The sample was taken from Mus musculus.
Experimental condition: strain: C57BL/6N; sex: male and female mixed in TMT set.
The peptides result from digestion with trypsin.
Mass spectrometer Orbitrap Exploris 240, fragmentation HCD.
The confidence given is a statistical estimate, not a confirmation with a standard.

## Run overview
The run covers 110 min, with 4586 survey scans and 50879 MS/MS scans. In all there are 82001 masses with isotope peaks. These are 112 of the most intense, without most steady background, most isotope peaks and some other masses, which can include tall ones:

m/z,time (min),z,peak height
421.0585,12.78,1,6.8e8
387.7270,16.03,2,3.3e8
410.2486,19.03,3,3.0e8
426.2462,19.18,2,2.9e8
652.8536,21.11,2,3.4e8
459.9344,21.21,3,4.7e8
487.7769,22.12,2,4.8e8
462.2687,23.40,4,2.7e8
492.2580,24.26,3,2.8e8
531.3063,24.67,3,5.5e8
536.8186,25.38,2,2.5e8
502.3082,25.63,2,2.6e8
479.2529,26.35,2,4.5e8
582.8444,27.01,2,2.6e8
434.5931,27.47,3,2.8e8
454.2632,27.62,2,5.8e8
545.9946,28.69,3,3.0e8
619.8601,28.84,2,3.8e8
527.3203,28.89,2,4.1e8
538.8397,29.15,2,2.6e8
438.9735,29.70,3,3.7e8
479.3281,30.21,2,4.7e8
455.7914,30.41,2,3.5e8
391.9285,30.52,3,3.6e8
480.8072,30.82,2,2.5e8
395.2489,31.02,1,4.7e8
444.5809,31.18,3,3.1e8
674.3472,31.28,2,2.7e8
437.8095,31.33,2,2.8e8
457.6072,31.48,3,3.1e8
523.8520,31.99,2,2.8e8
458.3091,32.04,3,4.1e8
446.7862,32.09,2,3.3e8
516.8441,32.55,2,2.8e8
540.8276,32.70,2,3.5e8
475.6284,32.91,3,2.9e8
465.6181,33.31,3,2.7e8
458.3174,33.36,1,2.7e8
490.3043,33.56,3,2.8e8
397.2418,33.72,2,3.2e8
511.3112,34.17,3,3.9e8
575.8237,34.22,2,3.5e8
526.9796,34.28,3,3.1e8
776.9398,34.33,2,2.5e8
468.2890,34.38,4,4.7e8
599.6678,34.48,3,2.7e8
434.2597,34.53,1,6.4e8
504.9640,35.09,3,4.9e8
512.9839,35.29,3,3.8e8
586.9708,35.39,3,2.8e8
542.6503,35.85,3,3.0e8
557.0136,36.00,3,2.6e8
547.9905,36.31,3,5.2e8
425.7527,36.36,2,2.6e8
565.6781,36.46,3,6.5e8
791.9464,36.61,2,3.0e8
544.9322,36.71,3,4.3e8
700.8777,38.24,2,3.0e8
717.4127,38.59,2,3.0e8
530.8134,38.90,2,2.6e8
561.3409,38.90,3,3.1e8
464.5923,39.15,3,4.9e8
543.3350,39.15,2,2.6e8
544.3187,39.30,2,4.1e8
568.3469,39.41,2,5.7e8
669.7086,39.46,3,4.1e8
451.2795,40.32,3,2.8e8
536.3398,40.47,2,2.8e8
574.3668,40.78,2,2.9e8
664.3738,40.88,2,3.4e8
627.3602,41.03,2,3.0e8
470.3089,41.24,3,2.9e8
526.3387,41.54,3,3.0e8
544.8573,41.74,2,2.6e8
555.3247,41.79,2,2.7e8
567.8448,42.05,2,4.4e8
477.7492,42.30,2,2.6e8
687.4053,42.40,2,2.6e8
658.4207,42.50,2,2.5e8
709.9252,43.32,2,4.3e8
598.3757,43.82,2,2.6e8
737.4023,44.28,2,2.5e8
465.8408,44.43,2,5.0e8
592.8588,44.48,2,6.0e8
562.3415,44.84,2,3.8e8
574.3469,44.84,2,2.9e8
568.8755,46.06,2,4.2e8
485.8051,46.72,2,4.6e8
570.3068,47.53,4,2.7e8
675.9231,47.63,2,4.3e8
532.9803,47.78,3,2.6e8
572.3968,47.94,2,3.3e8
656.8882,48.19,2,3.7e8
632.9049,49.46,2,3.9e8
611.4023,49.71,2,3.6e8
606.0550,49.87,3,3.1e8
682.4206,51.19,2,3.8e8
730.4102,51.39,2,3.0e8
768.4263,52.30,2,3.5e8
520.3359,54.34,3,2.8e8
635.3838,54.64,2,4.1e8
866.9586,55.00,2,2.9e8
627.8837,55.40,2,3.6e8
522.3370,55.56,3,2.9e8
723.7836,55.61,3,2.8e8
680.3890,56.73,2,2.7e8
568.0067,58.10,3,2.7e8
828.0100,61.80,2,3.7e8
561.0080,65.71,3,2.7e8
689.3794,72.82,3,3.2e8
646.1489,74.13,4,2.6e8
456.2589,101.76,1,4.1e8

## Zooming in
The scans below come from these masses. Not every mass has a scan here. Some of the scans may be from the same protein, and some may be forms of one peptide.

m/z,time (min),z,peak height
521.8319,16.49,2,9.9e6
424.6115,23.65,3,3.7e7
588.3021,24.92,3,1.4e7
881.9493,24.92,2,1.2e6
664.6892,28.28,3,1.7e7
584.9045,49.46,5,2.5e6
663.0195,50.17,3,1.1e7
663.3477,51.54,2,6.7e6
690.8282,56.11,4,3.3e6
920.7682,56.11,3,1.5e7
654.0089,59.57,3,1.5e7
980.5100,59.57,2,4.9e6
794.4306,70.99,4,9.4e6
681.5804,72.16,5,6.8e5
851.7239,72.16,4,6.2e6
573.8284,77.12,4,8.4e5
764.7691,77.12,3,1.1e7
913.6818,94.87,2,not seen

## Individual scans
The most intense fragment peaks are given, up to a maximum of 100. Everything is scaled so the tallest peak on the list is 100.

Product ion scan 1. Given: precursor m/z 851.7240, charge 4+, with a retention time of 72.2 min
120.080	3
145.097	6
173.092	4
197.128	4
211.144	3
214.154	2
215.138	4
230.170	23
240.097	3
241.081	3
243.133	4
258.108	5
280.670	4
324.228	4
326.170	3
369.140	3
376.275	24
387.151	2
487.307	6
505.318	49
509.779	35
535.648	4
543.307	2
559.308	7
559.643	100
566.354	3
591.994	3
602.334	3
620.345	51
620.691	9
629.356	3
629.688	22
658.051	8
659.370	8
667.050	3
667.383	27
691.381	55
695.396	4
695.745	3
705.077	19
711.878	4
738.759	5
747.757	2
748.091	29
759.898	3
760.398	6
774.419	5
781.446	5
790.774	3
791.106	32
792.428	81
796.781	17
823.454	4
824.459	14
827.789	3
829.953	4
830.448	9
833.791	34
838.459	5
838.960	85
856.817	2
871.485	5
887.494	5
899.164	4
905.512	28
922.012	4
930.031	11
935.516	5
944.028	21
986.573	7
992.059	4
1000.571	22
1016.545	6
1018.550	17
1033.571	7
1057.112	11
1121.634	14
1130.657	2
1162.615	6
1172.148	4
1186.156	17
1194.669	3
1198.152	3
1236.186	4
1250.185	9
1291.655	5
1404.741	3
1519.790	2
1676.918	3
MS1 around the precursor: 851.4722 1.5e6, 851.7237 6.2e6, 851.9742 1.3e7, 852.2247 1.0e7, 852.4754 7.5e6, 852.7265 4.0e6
Candidate: (tmt)-SSRPVFDWK(tmt)DPLILEEQLTADEK(tmt)
ID confidence: 0.99
From: Glutaryl-CoA dehydrogenase, mitochondrial (Gcdh, Q60759)
Peak labels: y1 at 376.275, y2 at 505.318, y3 at 620.345, y4 at 691.381, y5 at 792.428, y6 at 905.512, y7 at 1033.571, y8 at 1162.615, y9 at 1291.655, y10 at 1404.741, b3++ at 280.670, b7 at 1018.550, b7++ at 509.779, b9++ at 781.446, b10 at 1676.918, b10++ at 838.960, b10+++ at 559.643, b11++ at 887.494, b11+++ at 591.994, b12++ at 944.028, b12+++ at 629.688, b13++ at 1000.571, b13+++ at 667.383, b14++ at 1057.112, b14+++ at 705.077, b15++ at 1121.634, b15+++ at 748.091, b16++ at 1186.156, b16+++ at 791.106, b17++ at 1250.185, b17+++ at 833.791, b18+++ at 871.485, y2-H2O at 487.307, y3-H2O at 602.334, y5-H2O at 774.419, y7-NH3 at 1016.545, b3-NH3 at 543.307, b10-H2O++ at 829.953, b10-NH3++ at 830.448, b12-NH3++ at 935.516, b13-NH3++ at 992.059, TA-CO internal at 145.097, TA internal at 173.092, PV internal at 197.128, PL internal at 211.144, LT internal at 215.138, EQ-H2O internal at 240.097, LE internal at 243.133, EQ internal at 258.108, PLI internal at 324.228, DPL internal at 326.170, EEQ-H2O internal at 369.140, EEQ internal at 387.151, PLILE internal at 566.354, DWK(tmt) internal at 659.370, PLILEE internal at 695.396, immonium F at 120.080, whole tag at 230.170

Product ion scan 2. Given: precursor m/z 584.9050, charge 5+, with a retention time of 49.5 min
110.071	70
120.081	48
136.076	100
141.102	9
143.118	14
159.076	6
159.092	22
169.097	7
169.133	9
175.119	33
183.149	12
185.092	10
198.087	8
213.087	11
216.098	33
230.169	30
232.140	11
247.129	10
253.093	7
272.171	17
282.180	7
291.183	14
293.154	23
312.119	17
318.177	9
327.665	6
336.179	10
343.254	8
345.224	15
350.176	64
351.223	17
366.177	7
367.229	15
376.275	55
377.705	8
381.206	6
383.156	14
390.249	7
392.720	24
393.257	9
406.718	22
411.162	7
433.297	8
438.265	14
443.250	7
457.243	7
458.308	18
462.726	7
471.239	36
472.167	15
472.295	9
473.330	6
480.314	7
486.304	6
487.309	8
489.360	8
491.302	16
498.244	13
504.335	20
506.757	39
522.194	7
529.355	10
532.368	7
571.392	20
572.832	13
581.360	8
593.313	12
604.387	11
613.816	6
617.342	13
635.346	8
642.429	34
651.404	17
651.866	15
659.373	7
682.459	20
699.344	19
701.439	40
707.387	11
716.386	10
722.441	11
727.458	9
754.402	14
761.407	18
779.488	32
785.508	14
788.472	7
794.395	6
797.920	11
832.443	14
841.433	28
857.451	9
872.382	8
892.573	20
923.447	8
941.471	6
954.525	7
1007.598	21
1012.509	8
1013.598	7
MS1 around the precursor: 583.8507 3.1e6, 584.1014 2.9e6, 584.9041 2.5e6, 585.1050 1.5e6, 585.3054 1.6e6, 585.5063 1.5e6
Candidate: (tmt)-HAM(ox)NLEAVNTYEGTHDIHALILGR
ID confidence: 0.99
From: Glutaryl-CoA dehydrogenase, mitochondrial (Gcdh, Q60759)
Peak labels: y1 at 175.119, y2 at 232.140, y3 at 345.224, y4 at 458.308, y5 at 571.392, y6 at 642.429, y7 at 779.488, y7++ at 390.249, y8 at 892.573, y9 at 1007.598, y10++ at 572.832, y12++ at 651.866, y13++ at 716.386, y14++ at 797.920, b1 at 367.229, b2 at 438.265, b3++ at 293.154, b4 at 699.344, b4++ at 350.176, b5++ at 406.718, b6 at 941.471, b6++ at 471.239, b7 at 1012.509, b7++ at 506.757, y13-H2O++ at 707.387, b4-CH4SO at 635.346, b6-NH3++ at 462.726, b7-NH3++ at 498.244, GT internal at 159.076, NT-H2O internal at 198.087, NT internal at 216.098, HD internal at 253.093, HDI internal at 366.177, GTHD internal at 411.162, immonium H at 110.071, immonium Y at 136.076, whole tag at 230.169

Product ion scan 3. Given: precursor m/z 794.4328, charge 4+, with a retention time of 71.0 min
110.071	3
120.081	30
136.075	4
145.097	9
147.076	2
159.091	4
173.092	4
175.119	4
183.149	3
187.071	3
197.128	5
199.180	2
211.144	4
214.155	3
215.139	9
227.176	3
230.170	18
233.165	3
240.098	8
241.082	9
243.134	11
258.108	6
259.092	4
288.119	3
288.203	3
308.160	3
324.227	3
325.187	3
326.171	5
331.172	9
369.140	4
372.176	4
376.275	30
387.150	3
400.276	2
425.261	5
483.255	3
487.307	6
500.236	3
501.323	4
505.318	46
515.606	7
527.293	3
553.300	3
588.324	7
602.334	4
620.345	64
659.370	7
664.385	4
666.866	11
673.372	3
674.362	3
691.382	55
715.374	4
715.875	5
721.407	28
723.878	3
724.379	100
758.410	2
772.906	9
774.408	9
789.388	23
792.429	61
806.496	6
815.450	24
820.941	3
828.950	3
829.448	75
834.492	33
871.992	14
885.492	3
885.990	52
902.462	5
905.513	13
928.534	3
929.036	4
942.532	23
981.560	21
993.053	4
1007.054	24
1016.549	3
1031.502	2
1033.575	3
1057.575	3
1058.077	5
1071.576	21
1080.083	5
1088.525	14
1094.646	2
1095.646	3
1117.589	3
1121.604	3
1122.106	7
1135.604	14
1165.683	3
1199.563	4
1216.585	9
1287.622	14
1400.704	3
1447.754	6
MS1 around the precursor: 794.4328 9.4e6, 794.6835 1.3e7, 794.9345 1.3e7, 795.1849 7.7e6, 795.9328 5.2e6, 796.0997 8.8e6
Compared with scan 1, this peptide measures about 229.16 Da lighter. Shared peaks include scan 1's y1, y2, y3, y4, y5, y6 and y7. Moved by the same mass, divided by the ion's charge: that scan's b7 to 789.388, b9++ to 666.866, b10 to 1447.754, b10++ to 724.379, b10+++ to 483.255.
Candidate: SSRPVFDWK(tmt)DPLILEEQLTADEK(tmt)
ID confidence: 0.99
From: Glutaryl-CoA dehydrogenase, mitochondrial (Gcdh, Q60759)
Peak labels: y1 at 376.275, y2 at 505.318, y3 at 620.345, y4 at 691.382, y5 at 792.429, y6 at 905.513, y7 at 1033.575, b3 at 331.172, b5 at 527.293, b6 at 674.362, b7 at 789.388, b9++ at 666.866, b10 at 1447.754, b10++ at 724.379, b10+++ at 483.255, b11++ at 772.906, b11+++ at 515.606, b12++ at 829.448, b12+++ at 553.300, b13++ at 885.990, b14++ at 942.532, b15++ at 1007.054, b16++ at 1071.576, b17++ at 1135.604, y2-H2O at 487.307, y3-H2O at 602.334, y4-H2O at 673.372, y7-NH3 at 1016.549, b10-H2O++ at 715.374, b12-NH3++ at 820.941, a2 at 147.076, TA-CO internal at 145.097, TA internal at 173.092, PL-CO internal at 183.149, AD internal at 187.071, PV internal at 197.128, LI-CO internal at 199.180, PL internal at 211.144, LT internal at 215.139, LI internal at 227.176, EQ-H2O internal at 240.098, EE-H2O internal at 241.082, LE internal at 243.134, EQ internal at 258.108, EE internal at 259.092, TAD internal at 288.119, PLI internal at 324.227, DPL internal at 326.171, EEQ-H2O internal at 369.140, LEE internal at 372.176, EEQ internal at 387.150, LEEQ internal at 500.236, DWK(tmt) internal at 659.370, immonium F at 120.081, immonium W at 159.091, whole tag at 230.170, b10-H2O++ iso1 at 715.875

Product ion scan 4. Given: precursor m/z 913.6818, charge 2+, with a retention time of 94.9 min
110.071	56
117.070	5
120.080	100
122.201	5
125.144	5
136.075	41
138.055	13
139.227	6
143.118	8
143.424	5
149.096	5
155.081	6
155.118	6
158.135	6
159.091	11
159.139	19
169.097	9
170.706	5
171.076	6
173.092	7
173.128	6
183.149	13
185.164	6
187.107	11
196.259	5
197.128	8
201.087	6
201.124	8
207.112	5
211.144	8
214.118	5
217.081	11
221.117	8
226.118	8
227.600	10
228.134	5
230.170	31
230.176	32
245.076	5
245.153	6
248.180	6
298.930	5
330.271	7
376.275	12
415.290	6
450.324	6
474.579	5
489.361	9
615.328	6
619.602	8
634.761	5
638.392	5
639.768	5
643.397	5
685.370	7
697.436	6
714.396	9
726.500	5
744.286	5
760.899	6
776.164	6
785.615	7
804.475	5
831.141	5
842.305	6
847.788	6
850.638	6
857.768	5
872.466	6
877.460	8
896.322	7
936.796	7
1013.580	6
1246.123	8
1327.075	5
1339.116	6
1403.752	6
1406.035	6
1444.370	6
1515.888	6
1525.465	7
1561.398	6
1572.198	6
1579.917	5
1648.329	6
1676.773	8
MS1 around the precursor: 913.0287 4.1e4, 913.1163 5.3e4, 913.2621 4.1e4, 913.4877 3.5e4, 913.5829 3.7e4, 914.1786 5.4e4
Candidate: unknown

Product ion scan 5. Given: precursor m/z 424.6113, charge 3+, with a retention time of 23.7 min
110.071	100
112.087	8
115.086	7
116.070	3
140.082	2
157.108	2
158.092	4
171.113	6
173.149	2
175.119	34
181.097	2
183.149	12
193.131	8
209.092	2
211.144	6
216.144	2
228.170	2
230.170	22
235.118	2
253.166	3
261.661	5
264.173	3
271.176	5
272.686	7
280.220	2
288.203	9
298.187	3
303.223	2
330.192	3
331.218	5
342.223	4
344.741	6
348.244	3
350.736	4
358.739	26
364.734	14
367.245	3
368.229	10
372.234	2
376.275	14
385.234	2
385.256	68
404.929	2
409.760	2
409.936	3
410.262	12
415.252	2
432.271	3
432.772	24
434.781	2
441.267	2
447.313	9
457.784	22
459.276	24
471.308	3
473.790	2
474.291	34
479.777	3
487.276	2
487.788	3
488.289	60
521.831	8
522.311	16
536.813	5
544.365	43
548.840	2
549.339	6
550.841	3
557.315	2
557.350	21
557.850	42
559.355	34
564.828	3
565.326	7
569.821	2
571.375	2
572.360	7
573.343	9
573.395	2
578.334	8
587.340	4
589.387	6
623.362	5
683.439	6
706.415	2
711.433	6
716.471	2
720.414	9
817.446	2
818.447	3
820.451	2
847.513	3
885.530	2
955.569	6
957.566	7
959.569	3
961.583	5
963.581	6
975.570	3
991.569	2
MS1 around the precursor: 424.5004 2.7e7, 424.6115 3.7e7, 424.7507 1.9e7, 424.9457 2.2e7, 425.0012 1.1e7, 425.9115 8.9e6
Candidate: (tmt)-TQIRPAK(tmt)
ID confidence: 0.99
From: Glutaryl-CoA dehydrogenase, mitochondrial (Gcdh, Q60759)
Peak labels: y1 at 376.275, y2 at 447.313, y3 at 544.365, y3++ at 272.686, y4++ at 350.736, y6++ at 471.308, b1 at 331.218, b2 at 459.276, b3 at 572.360, b4++ at 364.734, y3-NH3++ at 264.173, y4-NH3 at 683.439, y4-NH3++ at 342.223, b2-H2O at 441.267, b4-NH3 at 711.433, a1 at 303.223, immonium R-NH3 at 112.087, whole tag at 230.170

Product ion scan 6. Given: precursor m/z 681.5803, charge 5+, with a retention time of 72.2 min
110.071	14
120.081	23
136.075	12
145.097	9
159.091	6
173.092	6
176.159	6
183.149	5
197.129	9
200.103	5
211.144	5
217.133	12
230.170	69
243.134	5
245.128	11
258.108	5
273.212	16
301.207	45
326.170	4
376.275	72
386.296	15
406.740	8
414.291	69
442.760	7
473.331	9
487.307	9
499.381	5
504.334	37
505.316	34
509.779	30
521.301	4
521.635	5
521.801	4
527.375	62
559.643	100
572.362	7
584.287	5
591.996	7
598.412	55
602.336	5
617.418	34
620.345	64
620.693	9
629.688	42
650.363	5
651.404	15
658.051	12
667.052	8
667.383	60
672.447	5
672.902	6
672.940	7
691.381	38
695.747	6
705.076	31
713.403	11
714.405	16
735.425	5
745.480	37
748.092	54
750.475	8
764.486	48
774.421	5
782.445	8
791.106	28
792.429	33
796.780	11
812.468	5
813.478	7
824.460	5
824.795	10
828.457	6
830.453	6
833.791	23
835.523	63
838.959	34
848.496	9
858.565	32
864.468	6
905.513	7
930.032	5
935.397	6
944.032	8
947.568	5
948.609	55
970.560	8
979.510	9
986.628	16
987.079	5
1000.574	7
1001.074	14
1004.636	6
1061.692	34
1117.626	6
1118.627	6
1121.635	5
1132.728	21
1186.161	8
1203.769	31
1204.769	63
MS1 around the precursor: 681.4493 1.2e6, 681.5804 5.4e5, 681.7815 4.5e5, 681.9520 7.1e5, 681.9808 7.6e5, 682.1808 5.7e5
The same neutral mass as scan 1, at another charge and at about the same time. Shared peaks include scan 1's b16+++, b17+++, y1, y2, y3, y4, y5 and y6.
Candidate: (tmt)-SSRPVFDWK(tmt)DPLILEEQLTADEK(tmt)
ID confidence: 0.99
From: Glutaryl-CoA dehydrogenase, mitochondrial (Gcdh, Q60759)
Peak labels: y1 at 376.275, y2 at 505.316, y3 at 620.345, y4 at 691.381, y5 at 792.429, y6 at 905.513, b7++ at 509.779, b9+++ at 521.301, b10++ at 838.959, b10+++ at 559.643, b11+++ at 591.996, b12++ at 944.032, b12+++ at 629.688, b13++ at 1000.574, b13+++ at 667.383, b14+++ at 705.076, b15++ at 1121.635, b15+++ at 748.092, b16++ at 1186.161, b16+++ at 791.106, b17+++ at 833.791, y2-H2O at 487.307, y3-H2O at 602.336, y5-H2O at 774.421, b10-NH3++ at 830.453, DPL internal at 326.170, immonium F at 120.081, immonium W at 159.091, whole tag at 230.170, b9+++ iso1 at 521.635, b13++ iso1 at 1001.074
Likely interfering peptide: (tmt)-AILAFLQK(tmt) [z=2] - b2 at 414.291, y2 at 504.334, b3 at 527.375, b4 at 598.412, y3 at 617.418, b5 at 745.480, y4 at 764.486, y5 at 835.523, b6 at 858.565, y6 at 948.609, b7 at 986.628, y7 at 1061.692

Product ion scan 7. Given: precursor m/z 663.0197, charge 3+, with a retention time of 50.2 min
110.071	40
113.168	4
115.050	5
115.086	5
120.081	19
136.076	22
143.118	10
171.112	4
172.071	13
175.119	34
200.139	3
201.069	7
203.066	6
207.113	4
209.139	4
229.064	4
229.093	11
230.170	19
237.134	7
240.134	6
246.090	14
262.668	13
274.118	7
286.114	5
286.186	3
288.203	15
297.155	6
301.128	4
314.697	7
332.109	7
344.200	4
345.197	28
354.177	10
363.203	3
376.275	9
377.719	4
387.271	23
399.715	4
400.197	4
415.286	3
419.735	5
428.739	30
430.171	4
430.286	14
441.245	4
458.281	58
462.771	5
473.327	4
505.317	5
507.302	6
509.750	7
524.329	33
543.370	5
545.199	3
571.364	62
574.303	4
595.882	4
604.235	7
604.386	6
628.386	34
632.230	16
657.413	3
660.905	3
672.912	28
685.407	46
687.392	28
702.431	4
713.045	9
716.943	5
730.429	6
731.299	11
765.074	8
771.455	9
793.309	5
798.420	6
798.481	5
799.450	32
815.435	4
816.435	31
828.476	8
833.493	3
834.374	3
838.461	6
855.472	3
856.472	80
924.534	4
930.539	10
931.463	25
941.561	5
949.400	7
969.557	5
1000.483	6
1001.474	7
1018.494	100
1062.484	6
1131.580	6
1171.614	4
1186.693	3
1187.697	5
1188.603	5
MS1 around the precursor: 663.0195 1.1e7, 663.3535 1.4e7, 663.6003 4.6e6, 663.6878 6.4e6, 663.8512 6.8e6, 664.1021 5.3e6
Candidate: (tmt)-DILGGNGISDEYHVIR
ID confidence: 0.99
From: Glutaryl-CoA dehydrogenase, mitochondrial (Gcdh, Q60759)
Peak labels: y1 at 175.119, y2 at 288.203, y3 at 387.271, y4 at 524.329, y4++ at 262.668, y5 at 687.392, y5++ at 344.200, y6 at 816.435, y7 at 931.463, y8 at 1018.494, y8++ at 509.750, y9 at 1131.580, y10 at 1188.603, b1 at 345.197, b2 at 458.281, b3 at 571.364, b4 at 628.386, b5 at 685.407, b6 at 799.450, b7 at 856.472, b8 at 969.557, b10 at 1171.614, y4-NH3 at 507.302, y6-H2O at 798.420, y6-H2O++ at 399.715, y8-H2O at 1000.483, y8-NH3 at 1001.474, b7-H2O at 838.461, a2 at 430.286, a3 at 543.370, a5 at 657.413, a6 at 771.455, a7 at 828.476, a8 at 941.561, GG internal at 115.050, LG-CO internal at 143.118, LG internal at 171.112, GN internal at 172.071, SD internal at 203.066, HV-CO internal at 209.139, GGN internal at 229.093, HV internal at 237.134, GGNG internal at 286.114, YH internal at 301.128, SDE internal at 332.109, YHV internal at 400.197, EYH internal at 430.171, DEYH internal at 545.199, immonium H at 110.071, immonium Y at 136.076, whole tag at 230.170

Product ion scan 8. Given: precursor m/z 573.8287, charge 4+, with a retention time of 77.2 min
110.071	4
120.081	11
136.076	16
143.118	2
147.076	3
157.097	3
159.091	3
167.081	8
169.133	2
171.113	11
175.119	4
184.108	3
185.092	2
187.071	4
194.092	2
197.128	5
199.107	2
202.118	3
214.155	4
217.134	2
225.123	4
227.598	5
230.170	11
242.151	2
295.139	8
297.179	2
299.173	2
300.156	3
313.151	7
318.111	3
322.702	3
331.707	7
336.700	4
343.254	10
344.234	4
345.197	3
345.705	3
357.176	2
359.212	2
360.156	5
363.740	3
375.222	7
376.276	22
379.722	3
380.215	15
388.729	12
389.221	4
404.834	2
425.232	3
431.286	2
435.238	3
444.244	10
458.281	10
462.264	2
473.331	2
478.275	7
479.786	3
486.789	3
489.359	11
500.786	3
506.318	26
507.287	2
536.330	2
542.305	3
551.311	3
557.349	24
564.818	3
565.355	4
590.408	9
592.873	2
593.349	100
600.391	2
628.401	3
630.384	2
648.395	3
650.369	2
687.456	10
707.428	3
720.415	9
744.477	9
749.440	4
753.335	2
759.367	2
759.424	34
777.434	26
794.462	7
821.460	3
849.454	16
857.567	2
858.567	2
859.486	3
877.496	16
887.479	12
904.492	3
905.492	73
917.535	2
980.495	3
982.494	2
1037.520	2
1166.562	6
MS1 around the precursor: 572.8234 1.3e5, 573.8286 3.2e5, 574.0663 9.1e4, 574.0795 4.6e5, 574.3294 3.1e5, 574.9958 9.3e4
Candidate: (tmt)-DIVYEMGELGVLGPTIK(tmt)
ID confidence: 0.99
From: Glutaryl-CoA dehydrogenase, mitochondrial (Gcdh, Q60759)
Peak labels: y1 at 376.276, y2 at 489.359, y3 at 590.408, y4 at 687.456, y4++ at 344.234, y5 at 744.477, y6 at 857.567, y10++ at 628.401, b1 at 345.197, b2 at 458.281, b3 at 557.349, b4 at 720.415, b5 at 849.454, b6 at 980.495, b7 at 1037.520, b8 at 1166.562, y5-H2O++ at 363.740, y11-NH3++ at 648.395, a5 at 821.460, GEL internal at 300.156, EMG internal at 318.111, GELG internal at 357.176, immonium Y at 136.076, whole tag at 230.170

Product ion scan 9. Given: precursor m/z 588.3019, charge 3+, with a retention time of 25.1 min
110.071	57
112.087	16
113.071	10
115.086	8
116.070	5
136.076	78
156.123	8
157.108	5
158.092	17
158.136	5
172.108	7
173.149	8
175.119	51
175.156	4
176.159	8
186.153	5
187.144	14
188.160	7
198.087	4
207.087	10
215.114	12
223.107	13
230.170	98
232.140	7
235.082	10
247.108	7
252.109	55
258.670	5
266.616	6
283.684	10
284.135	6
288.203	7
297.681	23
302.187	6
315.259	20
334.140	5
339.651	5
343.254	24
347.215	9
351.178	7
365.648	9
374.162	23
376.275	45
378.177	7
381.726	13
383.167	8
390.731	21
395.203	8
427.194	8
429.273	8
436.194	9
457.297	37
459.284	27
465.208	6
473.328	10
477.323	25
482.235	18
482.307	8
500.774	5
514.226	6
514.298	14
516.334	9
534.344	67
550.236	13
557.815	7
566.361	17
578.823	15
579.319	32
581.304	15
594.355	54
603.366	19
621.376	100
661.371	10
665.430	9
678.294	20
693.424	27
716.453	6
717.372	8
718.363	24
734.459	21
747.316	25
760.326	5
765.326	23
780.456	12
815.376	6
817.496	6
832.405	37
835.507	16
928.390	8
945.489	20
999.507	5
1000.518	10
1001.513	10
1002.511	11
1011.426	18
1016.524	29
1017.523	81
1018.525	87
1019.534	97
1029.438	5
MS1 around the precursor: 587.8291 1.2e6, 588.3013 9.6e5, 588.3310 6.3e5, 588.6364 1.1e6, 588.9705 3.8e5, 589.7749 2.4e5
Candidate: HNPSNQSYTLSGTK(tmt)
ID confidence: 0.99
From: Glutaryl-CoA dehydrogenase, mitochondrial (Gcdh, Q60759)
Peak labels: y1 at 376.275, y2 at 477.323, y3 at 534.344, y4 at 621.376, y5 at 734.459, y6 at 835.507, b2 at 252.109, b4 at 436.194, b5 at 550.236, b6 at 678.294, b6++ at 339.651, b7 at 765.326, b7++ at 383.167, b8 at 928.390, b9 at 1029.438, y3-H2O at 516.334, y3-H2O++ at 258.670, y4-H2O at 603.366, y4-H2O++ at 302.187, y5-H2O at 716.453, y6-H2O at 817.496, b2-NH3 at 235.082, b5-H2O++ at 266.616, b7-H2O at 747.316, b7-H2O++ at 374.162, b9-H2O at 1011.426, PSNQ internal at 427.194, PSNQS internal at 514.226, immonium H at 110.071, immonium Y at 136.076, whole tag at 230.170

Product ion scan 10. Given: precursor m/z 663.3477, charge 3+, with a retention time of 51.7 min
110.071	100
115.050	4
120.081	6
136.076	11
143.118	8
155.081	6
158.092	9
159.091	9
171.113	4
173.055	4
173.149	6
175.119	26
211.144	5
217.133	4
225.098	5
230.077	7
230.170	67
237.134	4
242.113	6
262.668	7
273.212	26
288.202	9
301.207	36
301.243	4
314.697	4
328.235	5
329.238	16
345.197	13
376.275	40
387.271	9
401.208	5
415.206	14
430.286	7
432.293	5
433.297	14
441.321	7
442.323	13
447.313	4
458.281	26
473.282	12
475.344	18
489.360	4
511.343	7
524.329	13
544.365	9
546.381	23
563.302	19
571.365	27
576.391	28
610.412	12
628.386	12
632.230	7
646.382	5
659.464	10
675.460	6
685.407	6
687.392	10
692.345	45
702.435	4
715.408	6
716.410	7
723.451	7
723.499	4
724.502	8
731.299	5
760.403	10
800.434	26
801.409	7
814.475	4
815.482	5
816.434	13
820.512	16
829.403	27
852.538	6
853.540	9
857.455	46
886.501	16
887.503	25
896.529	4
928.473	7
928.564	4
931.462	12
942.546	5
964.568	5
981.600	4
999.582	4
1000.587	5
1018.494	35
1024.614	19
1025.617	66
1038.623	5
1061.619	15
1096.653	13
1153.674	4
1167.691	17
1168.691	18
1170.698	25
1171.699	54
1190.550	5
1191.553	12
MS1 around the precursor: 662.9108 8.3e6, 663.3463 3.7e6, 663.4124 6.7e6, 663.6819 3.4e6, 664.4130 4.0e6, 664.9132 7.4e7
Compared with scan 7, this peptide measures about 0.98 Da heavier. Recurring here: that scan's y2, y3, y4, y4++, y5, y6, y7 and y8. Moved by the same mass: that scan's b6 to 800.434, b7 to 857.455.
Candidate: (tmt)-DILGGN(deam)GISDEYHVIR
ID confidence: 0.99
From: Glutaryl-CoA dehydrogenase, mitochondrial (Gcdh, Q60759)
Peak labels: y1 at 175.119, y2 at 288.202, y3 at 387.271, y4 at 524.329, y4++ at 262.668, y5 at 687.392, y6 at 816.434, y7 at 931.462, y8 at 1018.494, b1 at 345.197, b2 at 458.281, b3 at 571.365, b4 at 628.386, b5 at 685.407, b6 at 800.434, b7 at 857.455, y1-NH3 at 158.092, a2 at 430.286, GGN(deam) internal at 230.077, immonium H at 110.071, immonium Y at 136.076, whole tag at 230.170

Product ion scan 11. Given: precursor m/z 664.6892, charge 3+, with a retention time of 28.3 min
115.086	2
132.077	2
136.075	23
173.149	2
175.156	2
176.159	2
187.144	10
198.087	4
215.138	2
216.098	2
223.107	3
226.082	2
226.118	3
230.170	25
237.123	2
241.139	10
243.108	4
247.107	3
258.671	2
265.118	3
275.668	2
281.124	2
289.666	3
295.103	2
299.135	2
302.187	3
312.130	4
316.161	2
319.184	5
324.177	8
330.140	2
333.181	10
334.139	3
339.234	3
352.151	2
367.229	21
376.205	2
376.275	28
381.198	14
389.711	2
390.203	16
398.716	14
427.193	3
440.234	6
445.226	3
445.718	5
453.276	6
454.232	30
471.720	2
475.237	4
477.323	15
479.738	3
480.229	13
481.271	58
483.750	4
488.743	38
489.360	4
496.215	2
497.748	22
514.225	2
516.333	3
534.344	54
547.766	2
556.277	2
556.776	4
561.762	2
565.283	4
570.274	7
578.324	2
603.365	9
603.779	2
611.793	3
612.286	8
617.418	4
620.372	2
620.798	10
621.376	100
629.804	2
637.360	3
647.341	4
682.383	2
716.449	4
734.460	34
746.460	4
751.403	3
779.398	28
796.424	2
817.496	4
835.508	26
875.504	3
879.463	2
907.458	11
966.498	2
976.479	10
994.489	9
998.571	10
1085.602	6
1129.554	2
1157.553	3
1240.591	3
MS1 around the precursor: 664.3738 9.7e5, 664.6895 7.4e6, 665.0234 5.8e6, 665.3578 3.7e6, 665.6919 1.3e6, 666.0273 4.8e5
Compared with scan 9, this peptide measures about 229.16 Da heavier. Shared peaks include scan 9's y1, y2, y3, y4, y5 and y6. Moved by the same mass, divided by the ion's charge: that scan's b2 to 481.271, b5 to 779.398, b6 to 907.458, b6++ to 454.232, b7 to 994.489.
Candidate: (tmt)-HNPSNQSYTLSGTK(tmt)
ID confidence: 0.99
From: Glutaryl-CoA dehydrogenase, mitochondrial (Gcdh, Q60759)
Peak labels: y1 at 376.275, y2 at 477.323, y3 at 534.344, y4 at 621.376, y5 at 734.460, y6 at 835.508, y7 at 998.571, y8 at 1085.602, b1 at 367.229, b2 at 481.271, b2++ at 241.139, b3 at 578.324, b3++ at 289.666, b4++ at 333.181, b5 at 779.398, b5++ at 390.203, b6 at 907.458, b6++ at 454.232, b7 at 994.489, b7++ at 497.748, b8 at 1157.553, b9++ at 629.804, y3-H2O at 516.333, y3-H2O++ at 258.671, y4-H2O at 603.365, y4-H2O++ at 302.187, y5-H2O at 716.449, y6-H2O at 817.496, b4-H2O at 647.341, b4-H2O++ at 324.177, b5-H2O++ at 381.198, b6-H2O++ at 445.226, b6-NH3++ at 445.718, b7-H2O at 976.479, b7-H2O++ at 488.743, b8-H2O++ at 570.274, b9-H2O at 1240.591, b9-H2O++ at 620.798, a1 at 339.234, a2 at 453.276, a5 at 751.403, a6 at 879.463, a7 at 966.498, a8 at 1129.554, TL-CO internal at 187.144, QS-H2O internal at 198.087, TL internal at 215.138, QS internal at 216.098, YT-CO internal at 237.123, NQ internal at 243.108, YT-H2O internal at 247.107, YT internal at 265.118, NPS-H2O internal at 281.124, NPS internal at 299.135, SNQ-H2O internal at 312.130, SNQ internal at 330.140, SYT-H2O internal at 334.139, SYT internal at 352.151, PSNQ internal at 427.193, PSNQS internal at 514.225, immonium Y at 136.075, whole tag at 230.170

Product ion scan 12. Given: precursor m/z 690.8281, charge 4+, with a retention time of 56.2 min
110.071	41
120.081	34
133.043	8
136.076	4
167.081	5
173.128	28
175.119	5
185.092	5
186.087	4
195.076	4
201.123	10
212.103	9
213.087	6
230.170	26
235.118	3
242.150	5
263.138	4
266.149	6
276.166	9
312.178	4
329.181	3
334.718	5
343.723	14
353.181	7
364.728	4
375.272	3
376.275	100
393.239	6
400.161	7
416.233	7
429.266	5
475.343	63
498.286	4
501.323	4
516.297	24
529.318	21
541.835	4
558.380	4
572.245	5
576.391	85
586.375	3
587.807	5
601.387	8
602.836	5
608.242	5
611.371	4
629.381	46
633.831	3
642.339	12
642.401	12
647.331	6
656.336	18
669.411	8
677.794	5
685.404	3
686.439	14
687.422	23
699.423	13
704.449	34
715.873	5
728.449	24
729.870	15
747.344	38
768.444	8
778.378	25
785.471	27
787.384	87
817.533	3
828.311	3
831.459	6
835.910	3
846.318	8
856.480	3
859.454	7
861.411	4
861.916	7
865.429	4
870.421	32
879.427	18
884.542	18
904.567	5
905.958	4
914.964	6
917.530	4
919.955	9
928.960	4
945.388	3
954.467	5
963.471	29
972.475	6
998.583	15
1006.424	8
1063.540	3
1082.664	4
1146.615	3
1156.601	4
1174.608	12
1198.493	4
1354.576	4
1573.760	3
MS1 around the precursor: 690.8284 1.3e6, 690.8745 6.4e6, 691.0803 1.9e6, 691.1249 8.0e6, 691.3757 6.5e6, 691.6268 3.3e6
Candidate: (tmt)-GELLGC(cam)FGLTEPNHGSDPGGMETR
ID confidence: 0.99
From: Glutaryl-CoA dehydrogenase, mitochondrial (Gcdh, Q60759)
Peak labels: y1 at 175.119, y2 at 276.166, y7 at 747.344, y10 at 1006.424, y11++ at 572.245, y13 at 1354.576, y13++ at 677.794, b2 at 416.233, b3 at 529.318, b4 at 642.401, b5 at 699.423, b6 at 859.454, b8 at 1063.540, a3 at 501.323, a6 at 831.459, immonium H at 110.071, immonium F at 120.081, immonium C(cam) at 133.043, whole tag at 230.170

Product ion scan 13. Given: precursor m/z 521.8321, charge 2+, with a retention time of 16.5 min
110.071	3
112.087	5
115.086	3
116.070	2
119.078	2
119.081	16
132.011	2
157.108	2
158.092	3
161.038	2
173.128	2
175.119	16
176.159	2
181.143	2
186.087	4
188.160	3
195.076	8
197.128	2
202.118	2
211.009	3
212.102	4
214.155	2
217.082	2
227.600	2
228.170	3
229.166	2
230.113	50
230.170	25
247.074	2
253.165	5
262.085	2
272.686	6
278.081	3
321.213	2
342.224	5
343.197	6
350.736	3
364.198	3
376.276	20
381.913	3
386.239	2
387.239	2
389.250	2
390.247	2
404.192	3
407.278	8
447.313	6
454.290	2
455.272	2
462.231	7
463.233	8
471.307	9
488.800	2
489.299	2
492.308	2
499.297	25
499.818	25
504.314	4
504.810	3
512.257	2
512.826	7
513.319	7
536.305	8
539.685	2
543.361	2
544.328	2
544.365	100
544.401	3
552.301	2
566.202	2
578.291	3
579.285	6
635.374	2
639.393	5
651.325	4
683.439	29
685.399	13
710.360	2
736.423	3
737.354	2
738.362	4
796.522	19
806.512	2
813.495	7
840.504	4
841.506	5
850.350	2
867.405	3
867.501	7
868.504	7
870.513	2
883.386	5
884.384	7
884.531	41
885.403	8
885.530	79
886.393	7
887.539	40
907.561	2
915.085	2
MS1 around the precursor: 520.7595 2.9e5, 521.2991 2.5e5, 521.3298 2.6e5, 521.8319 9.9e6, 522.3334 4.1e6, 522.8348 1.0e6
Relative to scan 5, the neutral mass is about 229.16 Da lighter. Shared peaks include that scan's y1, y2, y3, y4++ and y6++. Moved by the same mass: that scan's b2 to 230.113, b3 to 343.197.
Candidate: TQIRPAK(tmt)
ID confidence: 0.99
From: Glutaryl-CoA dehydrogenase, mitochondrial (Gcdh, Q60759)
Peak labels: y1 at 376.276, y2 at 447.313, y3 at 544.365, y4++ at 350.736, y5++ at 407.278, y6++ at 471.307, b2 at 230.113, b3 at 343.197, b4 at 499.297, y4-NH3 at 683.439, y4-NH3++ at 342.224, y5-NH3 at 796.522, b2-H2O at 212.102, a2 at 202.118, precursor-H2O++ at 512.826, precursor-NH3++ at 513.319, immonium R-NH3 at 112.087, whole tag at 230.170

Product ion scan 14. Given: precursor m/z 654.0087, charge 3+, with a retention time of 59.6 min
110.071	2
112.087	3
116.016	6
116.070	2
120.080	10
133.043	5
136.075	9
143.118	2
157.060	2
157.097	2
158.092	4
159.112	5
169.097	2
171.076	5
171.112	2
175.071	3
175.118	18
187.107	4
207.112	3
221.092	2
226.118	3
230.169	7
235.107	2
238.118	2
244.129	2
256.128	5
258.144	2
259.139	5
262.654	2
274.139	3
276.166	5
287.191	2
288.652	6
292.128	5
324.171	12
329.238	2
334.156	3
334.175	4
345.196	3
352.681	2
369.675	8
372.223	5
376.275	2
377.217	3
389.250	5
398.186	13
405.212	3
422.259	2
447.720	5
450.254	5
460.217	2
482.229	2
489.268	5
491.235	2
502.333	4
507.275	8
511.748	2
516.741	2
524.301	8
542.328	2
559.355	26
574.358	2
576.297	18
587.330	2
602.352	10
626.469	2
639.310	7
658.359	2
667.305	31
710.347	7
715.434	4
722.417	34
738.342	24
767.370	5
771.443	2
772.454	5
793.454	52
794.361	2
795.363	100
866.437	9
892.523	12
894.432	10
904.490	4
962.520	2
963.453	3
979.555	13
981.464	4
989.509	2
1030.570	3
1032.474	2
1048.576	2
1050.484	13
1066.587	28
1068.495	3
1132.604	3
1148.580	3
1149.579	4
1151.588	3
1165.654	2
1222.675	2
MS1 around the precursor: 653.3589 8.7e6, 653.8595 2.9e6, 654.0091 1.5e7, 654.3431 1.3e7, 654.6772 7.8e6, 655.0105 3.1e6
Candidate: (tmt)-GYGC(cam)AGVSSVAYGLLTR
ID confidence: 0.99
From: Glutaryl-CoA dehydrogenase, mitochondrial (Gcdh, Q60759)
Peak labels: y1 at 175.118, y2 at 276.166, y3 at 389.250, y4 at 502.333, y5 at 559.355, y6 at 722.417, y7 at 793.454, y8 at 892.523, y9 at 979.555, y10 at 1066.587, y11 at 1165.654, y12 at 1222.675, b1 at 287.191, b2 at 450.254, b3 at 507.275, b4 at 667.305, b5 at 738.342, b6 at 795.363, b7 at 894.432, b8 at 981.464, b9 at 1068.495, y1-NH3 at 158.092, y2-NH3 at 259.139, y3-NH3 at 372.223, y5-NH3 at 542.328, y9-NH3 at 962.520, y10-H2O at 1048.576, b3-H2O at 489.268, b8-H2O at 963.453, b9-H2O at 1050.484, a2 at 422.259, a4 at 639.310, a5 at 710.347, a6 at 767.370, a7 at 866.437, VA-CO internal at 143.118, SS-H2O internal at 157.060, GV internal at 157.097, VS-CO internal at 159.112, VS-H2O internal at 169.097, VA internal at 171.112, SS internal at 175.071, VS internal at 187.107, AY-CO internal at 207.112, YG internal at 221.092, GVS-H2O internal at 226.118, AY internal at 235.107, GVS internal at 244.129, VSS-H2O internal at 256.128, SVA internal at 258.144, VSS internal at 274.139, AYG internal at 292.128, VAY internal at 334.175, AYGL internal at 405.212, immonium R-NH3 at 112.087, immonium C(cam) at 133.043, immonium Y at 136.075, whole tag at 230.169

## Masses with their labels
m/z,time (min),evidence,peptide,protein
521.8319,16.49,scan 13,TQIRPAK(tmt),Gcdh
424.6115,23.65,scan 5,(tmt)-TQIRPAK(tmt),Gcdh
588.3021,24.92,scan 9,HNPSNQSYTLSGTK(tmt),Gcdh
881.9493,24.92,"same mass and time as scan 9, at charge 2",HNPSNQSYTLSGTK(tmt),Gcdh
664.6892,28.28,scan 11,(tmt)-HNPSNQSYTLSGTK(tmt),Gcdh
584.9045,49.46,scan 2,(tmt)-HAM(ox)NLEAVNTYEGTHDIHALILGR,Gcdh
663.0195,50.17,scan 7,(tmt)-DILGGNGISDEYHVIR,Gcdh
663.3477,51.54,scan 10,(tmt)-DILGGN(deam)GISDEYHVIR,Gcdh
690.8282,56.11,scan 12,(tmt)-GELLGC(cam)FGLTEPNHGSDPGGMETR,Gcdh
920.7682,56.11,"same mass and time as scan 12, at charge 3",(tmt)-GELLGC(cam)FGLTEPNHGSDPGGMETR,Gcdh
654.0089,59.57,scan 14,(tmt)-GYGC(cam)AGVSSVAYGLLTR,Gcdh
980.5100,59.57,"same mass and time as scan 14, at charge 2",(tmt)-GYGC(cam)AGVSSVAYGLLTR,Gcdh
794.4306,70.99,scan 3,SSRPVFDWK(tmt)DPLILEEQLTADEK(tmt),Gcdh
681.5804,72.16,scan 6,(tmt)-SSRPVFDWK(tmt)DPLILEEQLTADEK(tmt),Gcdh
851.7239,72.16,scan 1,(tmt)-SSRPVFDWK(tmt)DPLILEEQLTADEK(tmt),Gcdh
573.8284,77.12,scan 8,(tmt)-DIVYEMGELGVLGPTIK(tmt),Gcdh
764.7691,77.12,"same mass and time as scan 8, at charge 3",(tmt)-DIVYEMGELGVLGPTIK(tmt),Gcdh
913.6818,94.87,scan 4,not assigned,-

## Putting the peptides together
- Scans 1, 2, 3, 5, 6, 7, 8, 9, 10, 11, 12, 13 and 14: 8 peptides of Glutaryl-CoA dehydrogenase, mitochondrial (Gcdh, Q60759). These scans cover residues 36-65, 95-128, 171-194, 197-210 and 387-426 of its 438 residues.